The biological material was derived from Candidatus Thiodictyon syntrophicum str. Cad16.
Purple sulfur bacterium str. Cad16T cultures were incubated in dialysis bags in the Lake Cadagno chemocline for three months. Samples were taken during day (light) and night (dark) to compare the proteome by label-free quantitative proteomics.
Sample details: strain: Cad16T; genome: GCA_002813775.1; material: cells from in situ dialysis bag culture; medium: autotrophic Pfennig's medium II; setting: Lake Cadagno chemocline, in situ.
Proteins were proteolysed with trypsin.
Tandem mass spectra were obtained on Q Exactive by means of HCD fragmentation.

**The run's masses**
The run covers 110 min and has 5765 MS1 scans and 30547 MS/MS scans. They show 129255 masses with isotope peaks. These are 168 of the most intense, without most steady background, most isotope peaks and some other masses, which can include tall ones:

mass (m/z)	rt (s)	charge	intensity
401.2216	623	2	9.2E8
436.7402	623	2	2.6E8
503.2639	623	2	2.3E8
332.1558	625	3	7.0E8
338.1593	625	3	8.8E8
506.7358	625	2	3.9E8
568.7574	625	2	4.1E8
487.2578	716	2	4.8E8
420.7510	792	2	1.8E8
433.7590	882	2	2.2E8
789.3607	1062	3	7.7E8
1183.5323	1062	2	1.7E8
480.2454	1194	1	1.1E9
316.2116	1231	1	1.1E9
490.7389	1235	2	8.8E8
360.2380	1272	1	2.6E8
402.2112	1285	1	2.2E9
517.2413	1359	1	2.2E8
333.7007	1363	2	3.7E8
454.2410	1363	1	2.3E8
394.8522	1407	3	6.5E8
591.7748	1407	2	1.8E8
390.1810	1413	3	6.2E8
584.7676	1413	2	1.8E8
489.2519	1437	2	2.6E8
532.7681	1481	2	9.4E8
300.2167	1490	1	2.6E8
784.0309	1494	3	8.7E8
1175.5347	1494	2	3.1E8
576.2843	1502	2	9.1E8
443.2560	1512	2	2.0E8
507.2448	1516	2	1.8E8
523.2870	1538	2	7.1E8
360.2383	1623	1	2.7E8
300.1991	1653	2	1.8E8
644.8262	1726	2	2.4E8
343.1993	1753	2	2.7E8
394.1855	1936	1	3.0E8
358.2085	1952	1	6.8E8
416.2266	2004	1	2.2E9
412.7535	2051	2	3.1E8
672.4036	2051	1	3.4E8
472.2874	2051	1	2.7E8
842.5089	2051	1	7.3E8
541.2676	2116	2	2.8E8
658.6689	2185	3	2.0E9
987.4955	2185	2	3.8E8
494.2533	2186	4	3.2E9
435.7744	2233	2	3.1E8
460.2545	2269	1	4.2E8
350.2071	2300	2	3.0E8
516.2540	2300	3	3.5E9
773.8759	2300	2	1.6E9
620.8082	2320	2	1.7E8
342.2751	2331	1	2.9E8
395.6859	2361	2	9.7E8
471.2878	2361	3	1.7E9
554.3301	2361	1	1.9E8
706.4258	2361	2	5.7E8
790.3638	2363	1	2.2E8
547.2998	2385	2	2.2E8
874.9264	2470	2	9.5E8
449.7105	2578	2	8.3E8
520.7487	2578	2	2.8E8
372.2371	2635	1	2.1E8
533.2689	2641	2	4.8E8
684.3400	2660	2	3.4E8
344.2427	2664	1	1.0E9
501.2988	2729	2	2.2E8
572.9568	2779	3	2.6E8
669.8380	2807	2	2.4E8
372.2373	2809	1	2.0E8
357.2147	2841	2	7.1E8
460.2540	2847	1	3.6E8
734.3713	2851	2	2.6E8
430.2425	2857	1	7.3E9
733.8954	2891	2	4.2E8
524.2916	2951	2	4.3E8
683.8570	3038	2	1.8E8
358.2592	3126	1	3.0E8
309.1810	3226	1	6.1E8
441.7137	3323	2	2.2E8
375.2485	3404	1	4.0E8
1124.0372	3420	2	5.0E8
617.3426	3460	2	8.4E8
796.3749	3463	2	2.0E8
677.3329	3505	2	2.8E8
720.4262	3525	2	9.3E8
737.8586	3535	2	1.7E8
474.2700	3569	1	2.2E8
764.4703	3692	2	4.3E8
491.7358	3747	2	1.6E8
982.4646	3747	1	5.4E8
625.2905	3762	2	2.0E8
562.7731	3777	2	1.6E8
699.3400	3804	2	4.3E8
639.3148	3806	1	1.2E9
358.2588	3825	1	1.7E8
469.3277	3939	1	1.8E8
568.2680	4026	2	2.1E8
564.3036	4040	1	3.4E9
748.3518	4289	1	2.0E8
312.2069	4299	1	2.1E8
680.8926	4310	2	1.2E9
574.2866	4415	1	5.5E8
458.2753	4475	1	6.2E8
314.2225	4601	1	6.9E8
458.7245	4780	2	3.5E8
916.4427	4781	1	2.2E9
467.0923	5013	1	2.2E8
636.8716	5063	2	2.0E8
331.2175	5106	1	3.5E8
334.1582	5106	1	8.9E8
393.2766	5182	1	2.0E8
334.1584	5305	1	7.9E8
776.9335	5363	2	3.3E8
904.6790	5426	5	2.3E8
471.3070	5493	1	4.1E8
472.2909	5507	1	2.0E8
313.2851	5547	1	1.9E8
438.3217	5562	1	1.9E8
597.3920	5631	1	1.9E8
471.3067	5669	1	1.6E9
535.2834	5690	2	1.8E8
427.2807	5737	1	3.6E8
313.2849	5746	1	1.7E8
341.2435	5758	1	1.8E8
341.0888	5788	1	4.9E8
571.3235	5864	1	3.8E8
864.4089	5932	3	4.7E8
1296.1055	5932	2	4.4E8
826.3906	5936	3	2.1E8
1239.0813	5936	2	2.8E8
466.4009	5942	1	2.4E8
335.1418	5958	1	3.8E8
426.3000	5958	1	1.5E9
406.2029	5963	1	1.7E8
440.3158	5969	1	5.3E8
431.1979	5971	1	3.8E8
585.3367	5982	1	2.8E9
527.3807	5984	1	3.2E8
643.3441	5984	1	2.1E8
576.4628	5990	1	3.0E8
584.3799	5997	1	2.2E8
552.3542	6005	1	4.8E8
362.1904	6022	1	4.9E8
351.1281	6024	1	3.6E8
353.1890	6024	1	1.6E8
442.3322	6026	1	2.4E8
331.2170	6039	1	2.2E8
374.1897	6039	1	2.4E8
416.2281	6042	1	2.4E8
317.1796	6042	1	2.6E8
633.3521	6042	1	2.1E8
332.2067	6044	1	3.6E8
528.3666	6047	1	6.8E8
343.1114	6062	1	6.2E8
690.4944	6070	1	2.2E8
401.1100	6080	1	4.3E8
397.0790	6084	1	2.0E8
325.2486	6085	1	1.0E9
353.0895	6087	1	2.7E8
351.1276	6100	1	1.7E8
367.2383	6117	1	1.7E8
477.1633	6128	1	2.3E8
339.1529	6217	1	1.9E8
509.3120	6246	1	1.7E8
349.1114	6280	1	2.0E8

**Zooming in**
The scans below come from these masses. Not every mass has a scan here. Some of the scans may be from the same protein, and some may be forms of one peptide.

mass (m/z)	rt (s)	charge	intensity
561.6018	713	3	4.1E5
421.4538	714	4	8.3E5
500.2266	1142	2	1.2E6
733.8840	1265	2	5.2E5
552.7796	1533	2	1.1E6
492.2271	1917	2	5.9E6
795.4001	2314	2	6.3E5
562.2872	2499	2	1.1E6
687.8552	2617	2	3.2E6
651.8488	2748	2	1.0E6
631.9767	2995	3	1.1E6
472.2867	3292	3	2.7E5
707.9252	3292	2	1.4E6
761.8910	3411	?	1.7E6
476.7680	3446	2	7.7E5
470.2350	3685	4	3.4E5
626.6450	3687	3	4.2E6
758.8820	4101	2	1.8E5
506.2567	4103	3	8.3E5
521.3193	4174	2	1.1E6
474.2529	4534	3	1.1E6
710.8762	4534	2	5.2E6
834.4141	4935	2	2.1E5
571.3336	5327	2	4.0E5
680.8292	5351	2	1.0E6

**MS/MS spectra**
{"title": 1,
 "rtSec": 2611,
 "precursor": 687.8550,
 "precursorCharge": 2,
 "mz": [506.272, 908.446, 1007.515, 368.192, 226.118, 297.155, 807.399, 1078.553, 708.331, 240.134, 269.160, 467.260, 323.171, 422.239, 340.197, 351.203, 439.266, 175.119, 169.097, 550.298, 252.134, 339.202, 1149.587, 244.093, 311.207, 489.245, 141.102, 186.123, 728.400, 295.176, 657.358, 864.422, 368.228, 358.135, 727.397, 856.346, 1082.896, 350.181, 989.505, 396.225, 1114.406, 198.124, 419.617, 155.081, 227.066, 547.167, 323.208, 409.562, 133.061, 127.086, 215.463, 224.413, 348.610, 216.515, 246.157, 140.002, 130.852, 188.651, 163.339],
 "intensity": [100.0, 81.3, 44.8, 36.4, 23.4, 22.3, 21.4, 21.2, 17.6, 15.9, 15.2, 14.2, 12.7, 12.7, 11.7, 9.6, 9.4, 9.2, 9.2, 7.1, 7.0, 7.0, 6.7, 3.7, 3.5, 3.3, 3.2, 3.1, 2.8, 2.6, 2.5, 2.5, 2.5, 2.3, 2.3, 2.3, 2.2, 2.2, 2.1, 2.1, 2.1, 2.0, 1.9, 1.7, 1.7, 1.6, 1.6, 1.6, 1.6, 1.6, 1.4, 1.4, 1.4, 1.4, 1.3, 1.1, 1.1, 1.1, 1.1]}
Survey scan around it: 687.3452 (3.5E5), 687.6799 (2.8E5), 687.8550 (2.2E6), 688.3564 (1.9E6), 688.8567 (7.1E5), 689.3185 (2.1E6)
Peptide candidates:
1. AGPAAVTVSDPYAR - 0.99
Assignments:
127.086	internal GP-CO
141.102	internal PA-CO
155.081	internal GP
169.097	internal PA
175.119	y1
198.124	a3
226.118	b3
240.134	internal PAA
246.157	y2
269.160	a4
297.155	b4
339.202	internal PAAV
340.197	a5
350.181	b5-H2O
368.192	b5
439.266	a6
467.260	b6
489.245	y4-NH3
506.272	y4
550.298	b7-H2O
708.331	y6
807.399	y7
908.446	y8
989.505	y9-H2O
1007.515	y9
1078.553	y10
1149.587	y11

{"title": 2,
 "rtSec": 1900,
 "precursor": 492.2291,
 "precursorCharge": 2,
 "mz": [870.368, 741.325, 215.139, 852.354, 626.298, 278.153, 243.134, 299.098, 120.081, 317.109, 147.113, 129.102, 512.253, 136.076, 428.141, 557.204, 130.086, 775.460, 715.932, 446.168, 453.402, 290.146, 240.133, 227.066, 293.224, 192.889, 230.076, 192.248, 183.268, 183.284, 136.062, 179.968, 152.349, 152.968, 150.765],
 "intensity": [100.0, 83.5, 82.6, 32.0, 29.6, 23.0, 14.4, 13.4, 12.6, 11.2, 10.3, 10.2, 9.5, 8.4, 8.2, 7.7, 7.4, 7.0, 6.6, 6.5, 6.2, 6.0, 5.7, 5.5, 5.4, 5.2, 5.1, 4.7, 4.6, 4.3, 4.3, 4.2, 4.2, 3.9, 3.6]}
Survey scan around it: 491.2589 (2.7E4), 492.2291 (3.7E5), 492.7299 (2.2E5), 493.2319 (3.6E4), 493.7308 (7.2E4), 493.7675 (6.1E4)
Peptide candidates:
1. IEDNSFMK - 0.99
Assignments:
120.081	F immonium
129.102	y1-H2O
130.086	y1-NH3
147.113	y1
215.139	a2
230.076	internal DN
243.134	b2
278.153	y2
299.098	internal DNS-H2O
317.109	internal DNS
512.253	y4
626.298	y5
741.325	y6
852.354	y7-H2O
870.368	y7

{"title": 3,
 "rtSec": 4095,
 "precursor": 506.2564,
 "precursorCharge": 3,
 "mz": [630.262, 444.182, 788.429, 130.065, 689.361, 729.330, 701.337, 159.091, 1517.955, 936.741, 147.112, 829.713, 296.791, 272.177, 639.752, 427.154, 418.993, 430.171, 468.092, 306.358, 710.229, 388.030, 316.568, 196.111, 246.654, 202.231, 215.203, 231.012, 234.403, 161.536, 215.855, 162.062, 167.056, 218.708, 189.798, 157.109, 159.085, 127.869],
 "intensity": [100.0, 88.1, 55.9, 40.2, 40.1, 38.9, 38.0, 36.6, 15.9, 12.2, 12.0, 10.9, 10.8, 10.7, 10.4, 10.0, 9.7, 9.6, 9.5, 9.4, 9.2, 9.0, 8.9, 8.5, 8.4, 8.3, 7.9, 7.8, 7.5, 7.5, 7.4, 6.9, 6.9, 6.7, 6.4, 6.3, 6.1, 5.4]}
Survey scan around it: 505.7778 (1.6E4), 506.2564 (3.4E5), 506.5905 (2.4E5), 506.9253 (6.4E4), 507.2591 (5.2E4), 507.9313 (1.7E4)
Peptide candidates:
1. RDGDWVVNEWIK - 0.90
Assignments:
147.112	y1
159.091	W immonium
427.154	b4-NH3
430.171	internal NEW
444.182	b4
630.262	b5
689.361	y5
701.337	a6
729.330	b6
788.429	y6

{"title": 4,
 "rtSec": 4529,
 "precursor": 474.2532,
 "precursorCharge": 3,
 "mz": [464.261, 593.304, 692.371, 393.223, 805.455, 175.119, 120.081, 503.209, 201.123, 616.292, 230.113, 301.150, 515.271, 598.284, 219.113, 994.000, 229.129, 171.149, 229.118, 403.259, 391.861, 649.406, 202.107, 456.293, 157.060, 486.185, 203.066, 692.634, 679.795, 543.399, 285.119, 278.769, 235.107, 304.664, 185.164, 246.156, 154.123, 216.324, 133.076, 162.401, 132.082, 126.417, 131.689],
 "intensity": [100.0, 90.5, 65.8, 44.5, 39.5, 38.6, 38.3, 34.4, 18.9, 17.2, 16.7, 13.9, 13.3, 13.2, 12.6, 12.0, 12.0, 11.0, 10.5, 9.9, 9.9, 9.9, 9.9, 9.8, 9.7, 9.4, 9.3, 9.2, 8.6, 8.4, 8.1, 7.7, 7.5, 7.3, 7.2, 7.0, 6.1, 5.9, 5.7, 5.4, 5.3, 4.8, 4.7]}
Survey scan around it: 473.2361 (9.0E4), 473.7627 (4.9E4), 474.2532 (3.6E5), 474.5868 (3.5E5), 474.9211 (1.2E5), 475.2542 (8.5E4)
Peptide candidates:
1. SDTQAIIVEAFAR - 0.99
Assignments:
120.081	F immonium
175.119	y1
201.123	internal VE-CO
203.066	b2
219.113	internal AF
229.118	internal VE
229.129	y2-NH3
230.113	internal TQ
246.156	y2
301.150	internal TQA
393.223	y3
464.261	y4
486.185	b5-NH3
503.209	b5
593.304	y5
598.284	b6-H2O
616.292	b6
692.371	y6
805.455	y7

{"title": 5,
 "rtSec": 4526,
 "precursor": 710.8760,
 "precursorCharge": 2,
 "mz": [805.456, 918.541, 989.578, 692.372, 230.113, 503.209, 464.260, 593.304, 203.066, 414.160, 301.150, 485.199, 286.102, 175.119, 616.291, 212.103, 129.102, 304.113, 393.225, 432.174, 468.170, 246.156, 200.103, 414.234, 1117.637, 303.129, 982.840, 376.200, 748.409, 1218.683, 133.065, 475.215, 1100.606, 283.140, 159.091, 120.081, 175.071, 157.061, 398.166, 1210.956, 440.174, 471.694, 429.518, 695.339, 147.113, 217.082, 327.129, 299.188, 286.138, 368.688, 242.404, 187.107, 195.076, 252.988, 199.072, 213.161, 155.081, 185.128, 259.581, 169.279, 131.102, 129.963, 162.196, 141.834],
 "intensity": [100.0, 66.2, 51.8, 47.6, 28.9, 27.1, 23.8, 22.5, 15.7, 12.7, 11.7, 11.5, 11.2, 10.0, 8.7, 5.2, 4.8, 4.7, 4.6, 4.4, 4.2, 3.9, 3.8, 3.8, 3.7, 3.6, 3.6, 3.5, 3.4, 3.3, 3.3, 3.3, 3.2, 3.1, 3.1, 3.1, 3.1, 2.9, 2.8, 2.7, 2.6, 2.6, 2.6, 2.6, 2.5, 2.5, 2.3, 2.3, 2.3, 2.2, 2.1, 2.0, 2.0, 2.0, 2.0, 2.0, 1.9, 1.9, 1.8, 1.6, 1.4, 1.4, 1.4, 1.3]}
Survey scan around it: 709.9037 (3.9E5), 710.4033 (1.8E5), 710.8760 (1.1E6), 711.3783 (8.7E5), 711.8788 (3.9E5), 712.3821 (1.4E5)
Same neutral mass as scan 4, in a different charge state and at about the same time. Recurring here: that scan's b6, y1, y2, y3, y4, y5, y6 and y7.
Peptide candidates:
1. SDTQAIIVEAFAR - 0.99
Assignments:
120.081	F immonium
175.071	a2
175.119	y1
185.128	internal AI
199.072	internal DT-H2O
200.103	internal QA
203.066	b2
212.103	internal TQ-H2O
213.161	internal IV
217.082	internal DT
230.113	internal TQ
246.156	y2
283.140	internal TQA-H2O
286.102	b3-H2O
301.150	internal TQA
304.113	b3
376.200	y3-NH3
393.225	y3
414.160	b4-H2O
414.234	internal TQAI
432.174	b4
464.260	y4
475.215	a5
485.199	b5-H2O
503.209	b5
593.304	y5
616.291	b6
692.372	y6
805.456	y7
918.541	y8
989.578	y9
1100.606	y10-NH3
1117.637	y10
1218.683	y11

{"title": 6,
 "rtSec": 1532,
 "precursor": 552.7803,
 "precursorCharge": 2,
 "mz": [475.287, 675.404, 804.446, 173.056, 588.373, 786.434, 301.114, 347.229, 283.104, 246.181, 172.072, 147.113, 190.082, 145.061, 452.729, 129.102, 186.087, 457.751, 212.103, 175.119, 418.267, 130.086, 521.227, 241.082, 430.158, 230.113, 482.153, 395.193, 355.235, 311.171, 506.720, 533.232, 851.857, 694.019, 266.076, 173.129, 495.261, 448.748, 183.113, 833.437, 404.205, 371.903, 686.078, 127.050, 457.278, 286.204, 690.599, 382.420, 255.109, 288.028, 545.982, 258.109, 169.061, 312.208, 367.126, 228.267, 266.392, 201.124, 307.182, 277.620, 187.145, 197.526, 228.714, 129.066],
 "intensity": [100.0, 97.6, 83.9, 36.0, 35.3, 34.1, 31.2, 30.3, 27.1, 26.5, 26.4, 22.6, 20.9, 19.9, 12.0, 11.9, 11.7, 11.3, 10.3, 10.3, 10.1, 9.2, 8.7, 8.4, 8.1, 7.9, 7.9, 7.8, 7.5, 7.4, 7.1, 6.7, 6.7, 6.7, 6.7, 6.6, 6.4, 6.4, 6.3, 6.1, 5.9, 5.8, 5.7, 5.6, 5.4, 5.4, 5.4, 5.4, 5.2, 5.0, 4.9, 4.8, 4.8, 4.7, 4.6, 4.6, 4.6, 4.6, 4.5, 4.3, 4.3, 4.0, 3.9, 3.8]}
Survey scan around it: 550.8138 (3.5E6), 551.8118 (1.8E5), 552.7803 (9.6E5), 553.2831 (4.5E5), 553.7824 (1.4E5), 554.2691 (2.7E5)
Peptide candidates:
1. DGQESIGATVK - 0.99
Assignments:
129.066	internal GA
129.102	y1-H2O
130.086	y1-NH3
145.061	a2
147.113	y1
173.056	b2
173.129	internal SI-CO
183.113	internal SI-H2O
186.087	internal GQ
201.124	internal SI
212.103	internal GAT-H2O
230.113	internal GAT
246.181	y2
258.109	internal QE
283.104	b3-H2O
301.114	b3
347.229	y3
418.267	y4
430.158	b4
457.278	y5-H2O
457.751	y9-H2O²⁺
475.287	y5
588.373	y6
675.404	y7
786.434	y8-H2O
804.446	y8

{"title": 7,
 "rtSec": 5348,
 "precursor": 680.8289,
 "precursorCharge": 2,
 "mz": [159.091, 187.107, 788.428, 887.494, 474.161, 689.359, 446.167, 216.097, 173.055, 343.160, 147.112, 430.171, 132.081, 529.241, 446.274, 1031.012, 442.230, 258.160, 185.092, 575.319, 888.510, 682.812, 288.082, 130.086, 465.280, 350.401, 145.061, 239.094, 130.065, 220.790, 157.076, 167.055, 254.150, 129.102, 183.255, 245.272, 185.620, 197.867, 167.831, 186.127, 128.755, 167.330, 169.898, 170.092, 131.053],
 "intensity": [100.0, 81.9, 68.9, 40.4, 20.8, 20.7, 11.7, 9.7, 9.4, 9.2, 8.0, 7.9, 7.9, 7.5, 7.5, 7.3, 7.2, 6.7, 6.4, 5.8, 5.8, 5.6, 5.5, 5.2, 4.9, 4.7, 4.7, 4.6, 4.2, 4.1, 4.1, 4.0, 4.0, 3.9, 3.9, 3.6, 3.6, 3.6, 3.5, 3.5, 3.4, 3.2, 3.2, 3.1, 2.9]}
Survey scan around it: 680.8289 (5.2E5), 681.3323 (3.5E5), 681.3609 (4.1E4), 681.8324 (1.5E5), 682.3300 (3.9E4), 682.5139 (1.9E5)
Against scan 3, this peptide measures about 156.10 Da lighter. Recurring here: scan 3's y1, y5 and y6. Moved by the same mass: that scan's b4 to 288.082 (b3 here), b5 to 474.161 (b4 here).
Peptide candidates:
1. DGDWVVNEWIK - 0.99
Assignments:
129.102	y1-H2O
130.086	y1-NH3
145.061	a2
147.112	y1
159.091	W immonium
173.055	b2
288.082	b3
343.160	internal VNE
430.171	internal NEW
442.230	internal VVNE
446.167	a4
446.274	y3
474.161	b4
529.241	internal VNEW
575.319	y4
689.359	y5
788.428	y6
887.494	y7

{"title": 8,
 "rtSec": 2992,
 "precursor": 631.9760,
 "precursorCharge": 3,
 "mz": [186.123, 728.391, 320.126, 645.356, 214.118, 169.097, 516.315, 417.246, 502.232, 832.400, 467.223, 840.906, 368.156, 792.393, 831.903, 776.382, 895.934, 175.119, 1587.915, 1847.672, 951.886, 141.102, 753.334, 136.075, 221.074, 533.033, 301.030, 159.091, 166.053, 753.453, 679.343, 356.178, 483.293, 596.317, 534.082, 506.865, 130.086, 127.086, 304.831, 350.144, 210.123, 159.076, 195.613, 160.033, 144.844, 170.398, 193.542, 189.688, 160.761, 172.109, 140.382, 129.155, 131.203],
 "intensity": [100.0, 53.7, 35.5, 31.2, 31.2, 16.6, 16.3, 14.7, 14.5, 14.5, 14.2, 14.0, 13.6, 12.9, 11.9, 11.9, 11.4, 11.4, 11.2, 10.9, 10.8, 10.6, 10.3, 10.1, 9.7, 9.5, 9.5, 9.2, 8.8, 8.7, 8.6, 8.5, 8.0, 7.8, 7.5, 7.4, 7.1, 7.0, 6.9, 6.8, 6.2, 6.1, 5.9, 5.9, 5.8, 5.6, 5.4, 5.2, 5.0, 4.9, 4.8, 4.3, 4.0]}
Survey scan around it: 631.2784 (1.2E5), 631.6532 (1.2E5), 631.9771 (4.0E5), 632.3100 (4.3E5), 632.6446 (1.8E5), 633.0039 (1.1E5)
Peptide candidates:
1. NVETHVHDAVM[Oxidation]EVIER - 0.99
Assignments:
175.119	y1
186.123	a2
214.118	b2
350.144	internal ETH-H2O
368.156	internal ETH
417.246	y3
467.223	internal VETH
502.232	b9²⁺
516.315	y4
645.356	y5
728.391	y6-CH4SO
776.382	y13²⁺
792.393	y6
831.903	y14-H2O²⁺
832.400	y14-H2O²⁺ 13C
840.906	y14²⁺

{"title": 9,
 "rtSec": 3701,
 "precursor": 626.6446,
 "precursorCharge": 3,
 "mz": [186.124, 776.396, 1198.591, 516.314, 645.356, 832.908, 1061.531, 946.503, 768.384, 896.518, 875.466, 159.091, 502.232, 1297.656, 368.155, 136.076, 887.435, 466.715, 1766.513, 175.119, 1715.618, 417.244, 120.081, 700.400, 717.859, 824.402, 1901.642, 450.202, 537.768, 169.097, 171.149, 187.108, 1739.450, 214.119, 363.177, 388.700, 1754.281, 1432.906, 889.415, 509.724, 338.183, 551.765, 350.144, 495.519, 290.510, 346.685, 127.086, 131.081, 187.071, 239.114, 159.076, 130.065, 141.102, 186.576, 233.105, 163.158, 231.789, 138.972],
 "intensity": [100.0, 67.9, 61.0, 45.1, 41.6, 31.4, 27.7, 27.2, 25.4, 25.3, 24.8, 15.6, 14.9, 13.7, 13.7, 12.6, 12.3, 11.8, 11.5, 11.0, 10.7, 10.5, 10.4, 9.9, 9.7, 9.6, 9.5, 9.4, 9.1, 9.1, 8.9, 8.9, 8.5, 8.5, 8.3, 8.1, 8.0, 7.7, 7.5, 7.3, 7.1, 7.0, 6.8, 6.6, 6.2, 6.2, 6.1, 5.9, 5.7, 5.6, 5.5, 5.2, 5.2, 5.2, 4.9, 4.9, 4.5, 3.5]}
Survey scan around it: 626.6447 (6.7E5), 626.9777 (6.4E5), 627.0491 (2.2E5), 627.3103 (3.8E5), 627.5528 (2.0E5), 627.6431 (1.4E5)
Relative to scan 8, this peptide measures about 15.99 Da lighter. Recurring here: that scan's b2, b9²⁺, y1, y3, y4 and y5. Moved by the same mass, divided by the ion's charge: scan 8's y6 to 776.396, y13²⁺ to 768.384, y14²⁺ to 832.908.
Peptide candidates:
1. NVETHVHDAVMEVIER - 0.99
Assignments:
159.076	internal DA-CO
175.119	y1
186.124	a2
187.071	internal DA
214.119	b2
239.114	internal TH
338.183	internal THV
350.144	internal ETH-H2O
368.155	internal ETH
388.700	y6²⁺
417.244	y3
466.715	b8²⁺
502.232	b9²⁺
516.314	y4
551.765	b10²⁺
645.356	y5
717.859	y12²⁺
768.384	y13²⁺
776.396	y6
832.908	y14²⁺
875.466	y7
946.503	y8
1061.531	y9
1198.591	y10
1297.656	y11

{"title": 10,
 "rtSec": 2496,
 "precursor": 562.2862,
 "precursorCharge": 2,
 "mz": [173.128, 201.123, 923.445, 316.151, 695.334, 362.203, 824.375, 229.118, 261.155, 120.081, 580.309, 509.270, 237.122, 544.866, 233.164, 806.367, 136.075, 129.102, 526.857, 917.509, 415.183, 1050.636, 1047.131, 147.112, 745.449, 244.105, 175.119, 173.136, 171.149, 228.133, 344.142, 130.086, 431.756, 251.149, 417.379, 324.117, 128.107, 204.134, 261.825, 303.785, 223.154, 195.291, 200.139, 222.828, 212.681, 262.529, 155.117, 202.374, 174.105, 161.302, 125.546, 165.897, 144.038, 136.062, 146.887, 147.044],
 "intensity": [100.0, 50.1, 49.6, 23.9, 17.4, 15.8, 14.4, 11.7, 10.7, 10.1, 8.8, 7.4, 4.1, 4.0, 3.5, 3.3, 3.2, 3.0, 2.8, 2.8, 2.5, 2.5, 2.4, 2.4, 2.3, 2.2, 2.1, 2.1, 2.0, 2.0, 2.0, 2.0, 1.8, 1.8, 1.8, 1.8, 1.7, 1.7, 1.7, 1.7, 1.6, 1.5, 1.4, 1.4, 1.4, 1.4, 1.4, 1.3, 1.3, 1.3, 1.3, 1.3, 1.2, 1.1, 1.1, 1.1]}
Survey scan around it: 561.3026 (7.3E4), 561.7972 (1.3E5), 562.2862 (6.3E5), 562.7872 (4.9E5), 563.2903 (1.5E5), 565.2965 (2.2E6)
Peptide candidates:
1. TVVEDAFTGGK - 0.99
Assignments:
120.081	F immonium
129.102	y1-H2O
130.086	y1-NH3
147.112	y1
173.128	a2
201.123	b2
204.134	y2
229.118	internal VE
261.155	y3
344.142	internal VED
362.203	y4
415.183	internal VEDA
509.270	y5
580.309	y6
695.334	y7
806.367	y8-H2O
824.375	y8
923.445	y9

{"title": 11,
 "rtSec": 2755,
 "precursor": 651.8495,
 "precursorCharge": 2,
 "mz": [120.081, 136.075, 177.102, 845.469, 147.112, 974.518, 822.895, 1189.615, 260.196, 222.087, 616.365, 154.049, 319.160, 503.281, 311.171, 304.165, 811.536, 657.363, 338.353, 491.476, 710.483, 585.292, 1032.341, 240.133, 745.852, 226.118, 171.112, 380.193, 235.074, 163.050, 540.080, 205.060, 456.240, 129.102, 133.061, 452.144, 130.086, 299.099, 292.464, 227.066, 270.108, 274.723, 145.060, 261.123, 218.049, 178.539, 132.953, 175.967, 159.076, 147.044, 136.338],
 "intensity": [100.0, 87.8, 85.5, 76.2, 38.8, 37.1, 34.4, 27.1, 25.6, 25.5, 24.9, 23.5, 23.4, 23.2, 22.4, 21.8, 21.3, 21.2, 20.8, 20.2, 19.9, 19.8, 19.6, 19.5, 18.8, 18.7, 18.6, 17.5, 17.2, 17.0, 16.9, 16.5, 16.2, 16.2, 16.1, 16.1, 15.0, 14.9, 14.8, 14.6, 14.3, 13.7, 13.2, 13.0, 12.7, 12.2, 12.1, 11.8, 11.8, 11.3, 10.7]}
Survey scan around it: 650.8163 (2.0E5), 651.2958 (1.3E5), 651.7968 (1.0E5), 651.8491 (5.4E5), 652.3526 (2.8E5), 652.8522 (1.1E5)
Peptide candidates:
1. IGSAESAALLADGK - 0.98
Assignments:
129.102	y1-H2O
130.086	y1-NH3
147.112	y1
171.112	b2
240.133	b3-H2O
311.171	b4-H2O
319.160	y3
503.281	y5
616.365	y6
845.469	y9
974.518	y10

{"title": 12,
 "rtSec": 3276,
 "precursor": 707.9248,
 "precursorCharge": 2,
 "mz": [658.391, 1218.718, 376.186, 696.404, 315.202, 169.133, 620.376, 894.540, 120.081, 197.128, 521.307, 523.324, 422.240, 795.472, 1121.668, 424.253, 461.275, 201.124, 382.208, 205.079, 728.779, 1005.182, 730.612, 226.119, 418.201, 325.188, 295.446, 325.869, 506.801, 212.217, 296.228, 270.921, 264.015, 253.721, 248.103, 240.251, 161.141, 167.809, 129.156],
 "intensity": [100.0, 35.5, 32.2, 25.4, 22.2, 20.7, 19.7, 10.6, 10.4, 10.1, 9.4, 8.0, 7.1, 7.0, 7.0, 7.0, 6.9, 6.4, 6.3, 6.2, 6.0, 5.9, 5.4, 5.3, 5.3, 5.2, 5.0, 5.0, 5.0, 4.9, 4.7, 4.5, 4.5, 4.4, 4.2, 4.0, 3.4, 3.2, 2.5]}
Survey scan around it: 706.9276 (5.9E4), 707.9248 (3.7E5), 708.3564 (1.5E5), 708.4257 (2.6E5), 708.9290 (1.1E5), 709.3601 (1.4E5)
Peptide candidates:
1. VPPGAVVVPGNLPAK - 0.99
Assignments:
169.133	a2
197.128	b2
201.124	y2-NH3
226.119	internal PGA
315.202	y3
325.188	internal NLP
382.208	internal PGNL
422.240	b5
424.253	internal PGAVV
521.307	b6
523.324	internal PGAVVV
620.376	b7
658.391	y14²⁺
696.404	y7
795.472	y8
894.540	y9
1121.668	y12
1218.718	y13

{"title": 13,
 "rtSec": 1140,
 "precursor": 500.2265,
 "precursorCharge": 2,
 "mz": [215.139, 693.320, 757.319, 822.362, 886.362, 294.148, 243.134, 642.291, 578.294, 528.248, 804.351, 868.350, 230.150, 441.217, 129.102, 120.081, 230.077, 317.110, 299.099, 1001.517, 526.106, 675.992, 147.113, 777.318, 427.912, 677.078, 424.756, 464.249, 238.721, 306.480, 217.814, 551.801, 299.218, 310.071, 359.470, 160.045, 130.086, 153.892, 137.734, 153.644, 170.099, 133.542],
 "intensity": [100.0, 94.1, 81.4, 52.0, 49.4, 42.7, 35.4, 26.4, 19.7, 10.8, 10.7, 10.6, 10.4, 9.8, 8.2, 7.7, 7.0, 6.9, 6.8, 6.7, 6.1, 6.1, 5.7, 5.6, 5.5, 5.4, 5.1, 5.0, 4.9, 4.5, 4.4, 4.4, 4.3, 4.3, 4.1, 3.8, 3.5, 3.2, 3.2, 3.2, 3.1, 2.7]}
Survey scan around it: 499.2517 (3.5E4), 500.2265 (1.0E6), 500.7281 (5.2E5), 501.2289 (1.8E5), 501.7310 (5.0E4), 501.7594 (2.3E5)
Compared with scan 2, this peptide measures about 15.99 Da heavier. Shared peaks include that scan's b2 and y1. Moved by the same mass: that scan's y2 to 294.148, y4 to 528.248, y5 to 642.291, y6 to 757.319, y7 to 886.362.
Peptide candidates:
1. IEDNSFM[Oxidation]K - 0.99
Assignments:
120.081	F immonium
129.102	y1-H2O
130.086	y1-NH3
147.113	y1
215.139	a2
230.077	internal DN
230.150	y2-CH4SO
243.134	b2
294.148	y2
299.099	internal DNS-H2O
317.110	internal DNS
441.217	y3
464.249	y4-CH4SO
528.248	y4
578.294	y5-CH4SO
642.291	y5
693.320	y6-CH4SO
757.319	y6
822.362	y7-CH4SO
868.350	y7-H2O
886.362	y7

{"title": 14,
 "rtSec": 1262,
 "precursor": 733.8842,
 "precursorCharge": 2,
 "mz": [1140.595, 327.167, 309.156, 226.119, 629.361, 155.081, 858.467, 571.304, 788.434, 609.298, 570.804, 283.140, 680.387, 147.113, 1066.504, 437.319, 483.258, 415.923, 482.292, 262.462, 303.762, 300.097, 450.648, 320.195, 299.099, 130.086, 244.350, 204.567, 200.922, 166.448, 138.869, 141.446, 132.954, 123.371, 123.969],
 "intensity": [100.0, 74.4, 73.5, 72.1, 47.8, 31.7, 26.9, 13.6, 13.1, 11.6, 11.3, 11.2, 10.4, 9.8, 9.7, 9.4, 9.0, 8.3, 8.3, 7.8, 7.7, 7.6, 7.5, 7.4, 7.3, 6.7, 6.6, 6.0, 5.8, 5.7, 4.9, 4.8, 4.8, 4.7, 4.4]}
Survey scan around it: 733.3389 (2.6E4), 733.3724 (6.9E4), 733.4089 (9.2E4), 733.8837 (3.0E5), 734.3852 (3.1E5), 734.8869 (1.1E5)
Peptide candidates:
1. PGATPGQAGTPSGAAVK - 0.90
Assignments:
130.086	y1-NH3
147.113	y1
155.081	b2
226.119	b3
283.140	internal PGQ
309.156	b4-H2O
327.167	b4
483.258	internal PSGAAV
570.804	y13²⁺
571.304	y13²⁺ 13C
609.298	b7
629.361	y7
858.467	y10
1140.595	y13

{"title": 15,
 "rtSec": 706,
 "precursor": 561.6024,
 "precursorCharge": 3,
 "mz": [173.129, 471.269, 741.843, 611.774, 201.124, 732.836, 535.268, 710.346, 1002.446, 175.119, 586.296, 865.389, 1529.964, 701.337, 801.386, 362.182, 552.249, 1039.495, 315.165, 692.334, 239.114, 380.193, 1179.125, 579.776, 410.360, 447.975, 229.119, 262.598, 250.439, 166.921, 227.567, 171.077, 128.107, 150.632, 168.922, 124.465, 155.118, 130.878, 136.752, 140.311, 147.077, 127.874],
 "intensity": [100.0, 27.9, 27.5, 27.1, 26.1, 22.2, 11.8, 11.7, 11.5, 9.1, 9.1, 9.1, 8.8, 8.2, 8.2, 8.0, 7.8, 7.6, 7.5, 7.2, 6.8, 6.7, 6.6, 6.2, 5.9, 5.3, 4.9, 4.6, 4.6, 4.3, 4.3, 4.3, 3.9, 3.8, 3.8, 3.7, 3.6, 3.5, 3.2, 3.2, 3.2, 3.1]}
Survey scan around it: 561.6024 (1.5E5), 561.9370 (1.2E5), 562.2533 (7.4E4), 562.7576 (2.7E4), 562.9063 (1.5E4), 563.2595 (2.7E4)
Peptide candidates:
1. TVELHTHTNDGGVM[Oxidation]R - 0.90
Assignments:
173.129	a2
175.119	y1
201.124	b2
229.119	internal VE
239.114	internal HT
362.182	internal ELH-H2O
380.193	internal ELH
471.269	y5-CH4SO
535.268	y5
552.249	y10²⁺
586.296	y6-CH4SO
611.774	y11-H2O²⁺
732.836	y13-H2O²⁺
741.843	y13²⁺
801.386	y8-CH4SO
865.389	y8
1002.446	y9
1039.495	y10-CH4SO

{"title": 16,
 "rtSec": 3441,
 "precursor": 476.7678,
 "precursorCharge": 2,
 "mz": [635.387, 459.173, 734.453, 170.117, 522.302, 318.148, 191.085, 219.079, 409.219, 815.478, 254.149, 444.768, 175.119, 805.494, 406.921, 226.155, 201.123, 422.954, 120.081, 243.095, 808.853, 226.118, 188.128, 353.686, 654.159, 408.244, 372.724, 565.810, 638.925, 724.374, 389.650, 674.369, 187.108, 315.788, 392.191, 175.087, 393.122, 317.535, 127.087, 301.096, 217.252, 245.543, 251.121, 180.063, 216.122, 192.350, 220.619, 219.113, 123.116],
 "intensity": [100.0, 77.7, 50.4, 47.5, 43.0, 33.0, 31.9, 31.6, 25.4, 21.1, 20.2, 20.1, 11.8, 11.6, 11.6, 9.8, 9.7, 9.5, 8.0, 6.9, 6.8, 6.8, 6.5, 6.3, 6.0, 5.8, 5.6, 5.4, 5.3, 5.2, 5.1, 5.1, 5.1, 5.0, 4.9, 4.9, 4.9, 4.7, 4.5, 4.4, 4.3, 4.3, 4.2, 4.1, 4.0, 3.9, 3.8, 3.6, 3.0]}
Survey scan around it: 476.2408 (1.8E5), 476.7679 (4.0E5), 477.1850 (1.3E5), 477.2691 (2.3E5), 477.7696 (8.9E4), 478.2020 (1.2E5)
Peptide candidates:
1. M[Oxidation]AVLLSFR - 0.99
Assignments:
120.081	F immonium
175.119	y1
191.085	a2
201.123	internal LS
219.079	b2
254.149	b3-CH4SO
318.148	b3
392.191	y3-NH3
409.219	y3
444.768	precursor-CH4SO²⁺
522.302	y4
635.387	y5
734.453	y6
805.494	y7

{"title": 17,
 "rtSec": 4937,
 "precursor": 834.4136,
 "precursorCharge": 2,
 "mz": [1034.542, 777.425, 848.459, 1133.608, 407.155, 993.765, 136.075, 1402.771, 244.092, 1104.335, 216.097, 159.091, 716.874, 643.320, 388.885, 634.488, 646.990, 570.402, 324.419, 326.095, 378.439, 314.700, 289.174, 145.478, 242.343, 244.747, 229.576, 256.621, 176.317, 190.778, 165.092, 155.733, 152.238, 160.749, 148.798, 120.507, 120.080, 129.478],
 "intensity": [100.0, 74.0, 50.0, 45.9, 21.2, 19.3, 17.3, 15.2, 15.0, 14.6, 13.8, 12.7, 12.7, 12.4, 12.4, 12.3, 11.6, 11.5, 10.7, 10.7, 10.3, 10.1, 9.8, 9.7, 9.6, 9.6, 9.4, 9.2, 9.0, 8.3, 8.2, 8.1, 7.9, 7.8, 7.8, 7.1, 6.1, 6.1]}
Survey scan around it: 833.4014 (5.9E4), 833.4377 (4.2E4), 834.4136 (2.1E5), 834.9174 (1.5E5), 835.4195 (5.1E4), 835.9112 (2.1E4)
Peptide candidates:
1. NEYQVWAPASSIFR - 0.90
Assignments:
120.080	F immonium
136.075	Y immonium
159.091	W immonium
216.097	a2
244.092	b2
407.155	b3
777.425	y7
848.459	y8
1034.542	y9
1133.608	y10

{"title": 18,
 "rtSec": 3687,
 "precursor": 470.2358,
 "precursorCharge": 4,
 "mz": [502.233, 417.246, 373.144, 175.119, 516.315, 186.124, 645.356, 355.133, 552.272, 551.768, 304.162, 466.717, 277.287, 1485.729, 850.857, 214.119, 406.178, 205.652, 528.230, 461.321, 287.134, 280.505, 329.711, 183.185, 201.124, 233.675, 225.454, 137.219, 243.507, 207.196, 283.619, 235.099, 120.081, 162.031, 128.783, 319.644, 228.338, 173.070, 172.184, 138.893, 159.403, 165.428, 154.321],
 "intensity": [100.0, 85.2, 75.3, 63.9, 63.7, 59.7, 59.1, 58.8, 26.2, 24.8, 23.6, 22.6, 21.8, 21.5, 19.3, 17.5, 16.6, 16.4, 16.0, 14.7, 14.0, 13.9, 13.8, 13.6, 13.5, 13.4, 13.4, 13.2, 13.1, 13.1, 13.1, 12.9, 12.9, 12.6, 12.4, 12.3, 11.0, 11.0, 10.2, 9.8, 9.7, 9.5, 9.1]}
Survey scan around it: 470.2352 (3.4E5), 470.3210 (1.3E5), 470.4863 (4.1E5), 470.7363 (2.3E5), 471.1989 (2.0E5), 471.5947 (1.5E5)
The same neutral mass as scan 9, at another charge and at about the same time. Shared peaks include scan 9's b2, b8²⁺, b9²⁺, b10²⁺, y1, y3, y4 and y5.
Peptide candidates:
1. NVETHVHDAVMEVIER - 0.99
Assignments:
175.119	y1
186.124	a2
214.119	b2
287.134	y2-NH3
304.162	y2
417.246	y3
466.717	b8²⁺
502.233	b9²⁺
516.315	y4
551.768	b10²⁺
552.272	b10²⁺ 13C
645.356	y5

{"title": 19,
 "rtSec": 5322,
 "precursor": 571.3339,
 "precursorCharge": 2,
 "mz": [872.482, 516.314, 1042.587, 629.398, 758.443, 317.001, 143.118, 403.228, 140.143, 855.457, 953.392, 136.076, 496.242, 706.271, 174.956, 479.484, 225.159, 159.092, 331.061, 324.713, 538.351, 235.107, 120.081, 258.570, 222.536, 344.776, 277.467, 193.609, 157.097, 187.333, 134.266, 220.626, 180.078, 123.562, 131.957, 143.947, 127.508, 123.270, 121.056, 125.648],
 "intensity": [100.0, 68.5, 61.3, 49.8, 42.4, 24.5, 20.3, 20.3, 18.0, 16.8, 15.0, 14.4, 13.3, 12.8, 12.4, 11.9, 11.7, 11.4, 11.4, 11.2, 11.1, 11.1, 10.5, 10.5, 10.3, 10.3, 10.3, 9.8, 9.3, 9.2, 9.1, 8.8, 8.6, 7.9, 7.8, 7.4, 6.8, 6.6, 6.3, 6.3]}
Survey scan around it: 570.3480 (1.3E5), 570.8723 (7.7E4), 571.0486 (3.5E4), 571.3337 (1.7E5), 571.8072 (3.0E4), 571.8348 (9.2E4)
Peptide candidates:
1. VGINELLRDI - 0.99
Assignments:
157.097	b2
403.228	y3
496.242	b5-NH3
516.314	y4
629.398	y5
758.443	y6
855.457	y7-NH3
872.482	y7
1042.587	y9

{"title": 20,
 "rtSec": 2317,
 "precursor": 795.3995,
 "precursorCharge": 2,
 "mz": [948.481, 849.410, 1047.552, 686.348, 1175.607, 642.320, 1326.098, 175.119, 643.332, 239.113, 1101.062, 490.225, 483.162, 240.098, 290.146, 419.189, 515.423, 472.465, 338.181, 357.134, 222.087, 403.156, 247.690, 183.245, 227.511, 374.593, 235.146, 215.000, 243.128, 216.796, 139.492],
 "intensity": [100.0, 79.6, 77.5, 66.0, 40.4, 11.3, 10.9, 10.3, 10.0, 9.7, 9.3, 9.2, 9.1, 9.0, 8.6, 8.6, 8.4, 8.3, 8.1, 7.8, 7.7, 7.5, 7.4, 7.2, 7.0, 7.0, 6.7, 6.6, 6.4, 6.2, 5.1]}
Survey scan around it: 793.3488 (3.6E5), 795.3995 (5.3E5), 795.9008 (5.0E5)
Peptide candidates:
1. TGQQQVVYPVAEDR - 0.99
Assignments:
175.119	y1
290.146	y2
419.189	y3
490.225	y4
642.320	b6
643.332	y11-H2O²⁺
686.348	y6
849.410	y7
948.481	y8
1047.552	y9
1175.607	y10

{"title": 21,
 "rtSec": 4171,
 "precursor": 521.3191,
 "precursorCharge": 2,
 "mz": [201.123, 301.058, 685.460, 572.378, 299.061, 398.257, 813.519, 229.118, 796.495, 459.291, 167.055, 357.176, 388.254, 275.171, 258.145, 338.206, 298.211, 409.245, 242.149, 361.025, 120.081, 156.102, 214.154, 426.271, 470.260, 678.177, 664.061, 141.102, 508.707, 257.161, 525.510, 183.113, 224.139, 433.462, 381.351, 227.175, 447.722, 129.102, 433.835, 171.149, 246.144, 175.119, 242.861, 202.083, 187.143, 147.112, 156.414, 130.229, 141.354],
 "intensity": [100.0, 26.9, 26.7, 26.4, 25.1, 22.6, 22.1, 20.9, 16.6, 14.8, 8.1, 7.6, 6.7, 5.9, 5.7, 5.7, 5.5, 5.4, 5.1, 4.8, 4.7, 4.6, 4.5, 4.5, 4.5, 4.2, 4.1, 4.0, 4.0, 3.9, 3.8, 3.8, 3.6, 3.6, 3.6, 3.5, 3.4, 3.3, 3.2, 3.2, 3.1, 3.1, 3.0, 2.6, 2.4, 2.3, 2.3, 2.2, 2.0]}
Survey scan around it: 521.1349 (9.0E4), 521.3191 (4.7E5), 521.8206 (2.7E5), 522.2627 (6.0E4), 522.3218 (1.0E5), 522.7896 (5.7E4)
Peptide candidates:
1. DIQLLALQK - 0.99
Assignments:
129.102	y1-H2O
147.112	y1
201.123	a2
214.154	internal IQ-CO
227.175	internal LL
229.118	b2
242.149	internal IQ
257.161	y2-H2O
258.145	y2-NH3
275.171	y2
298.211	internal LLA
357.176	b3
388.254	y3
426.271	internal QLLA
459.291	y4
470.260	b4
572.378	y5
685.460	y6
796.495	y7-NH3
813.519	y7

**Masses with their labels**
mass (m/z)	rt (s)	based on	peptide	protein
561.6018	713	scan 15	TVELHTHTNDGGVM[Oxidation]R	Copper chaperone PCu(A)C (A0A2K8UAK4)
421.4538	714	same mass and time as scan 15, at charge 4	TVELHTHTNDGGVM[Oxidation]R	Copper chaperone PCu(A)C (A0A2K8UAK4)
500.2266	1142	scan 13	IEDNSFM[Oxidation]K	dapD
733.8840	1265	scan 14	PGATPGQAGTPSGAAVK	ABC transporter substrate-binding protein (A0A2K8UIC6)
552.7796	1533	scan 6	DGQESIGATVK	ABC transporter substrate-binding protein (A0A2K8UIC6)
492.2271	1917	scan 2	IEDNSFMK	dapD
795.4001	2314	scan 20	TGQQQVVYPVAEDR	ABC transporter substrate-binding protein (A0A2K8UIC6)
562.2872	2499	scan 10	TVVEDAFTGGK	ABC transporter substrate-binding protein (A0A2K8UIC6)
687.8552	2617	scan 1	AGPAAVTVSDPYAR	Copper chaperone PCu(A)C (A0A2K8UAK4)
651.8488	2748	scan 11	IGSAESAALLADGK	ABC transporter substrate-binding protein (A0A2K8UIC6)
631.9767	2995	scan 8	NVETHVHDAVM[Oxidation]EVIER	dapD
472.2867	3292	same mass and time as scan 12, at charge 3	VPPGAVVVPGNLPAK	dapD
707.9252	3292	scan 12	VPPGAVVVPGNLPAK	dapD
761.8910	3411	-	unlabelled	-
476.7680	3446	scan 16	M[Oxidation]AVLLSFR	dapD
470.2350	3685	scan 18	NVETHVHDAVMEVIER	dapD
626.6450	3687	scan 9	NVETHVHDAVMEVIER	dapD
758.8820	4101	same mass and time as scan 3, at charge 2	RDGDWVVNEWIK	dapD
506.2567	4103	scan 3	RDGDWVVNEWIK	dapD
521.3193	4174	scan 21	DIQLLALQK	ABC transporter substrate-binding protein (A0A2K8UIC6)
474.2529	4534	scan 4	SDTQAIIVEAFAR	dapD
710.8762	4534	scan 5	SDTQAIIVEAFAR	dapD
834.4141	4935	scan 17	NEYQVWAPASSIFR	ABC transporter substrate-binding protein (A0A2K8UIC6)
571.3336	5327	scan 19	VGINELLRDI	dapD
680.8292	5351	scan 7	DGDWVVNEWIK	dapD

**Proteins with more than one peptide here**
- Scans 1 and 15: 2 peptides of Copper chaperone PCu(A)C (THSYN_17815, A0A2K8UAK4, Candidatus Thiodictyon). These scans cover residues 24-37 and 72-86 of its 156 residues.
- Scans 2, 3, 4, 5, 7, 8, 9, 12, 13, 16, 18 and 19: 8 peptides of 2,3,4,5-tetrahydropyridine-2,6-dicarboxylate N-succinyltransferase (dapD, A0A2K8U6Y6, Candidatus Thiodictyon). These scans cover residues 2-14, 22-37, 49-76, 227-241 and 264-273 of its 273 residues.
- Scans 6, 10, 11, 14, 17, 20 and 21: 7 peptides of ABC transporter substrate-binding protein (THSYN_30885, A0A2K8UIC6, Candidatus Thiodictyon). These scans cover residues 64-80, 102-112, 128-141, 186-199, 206-230 and 435-443 of its 509 residues.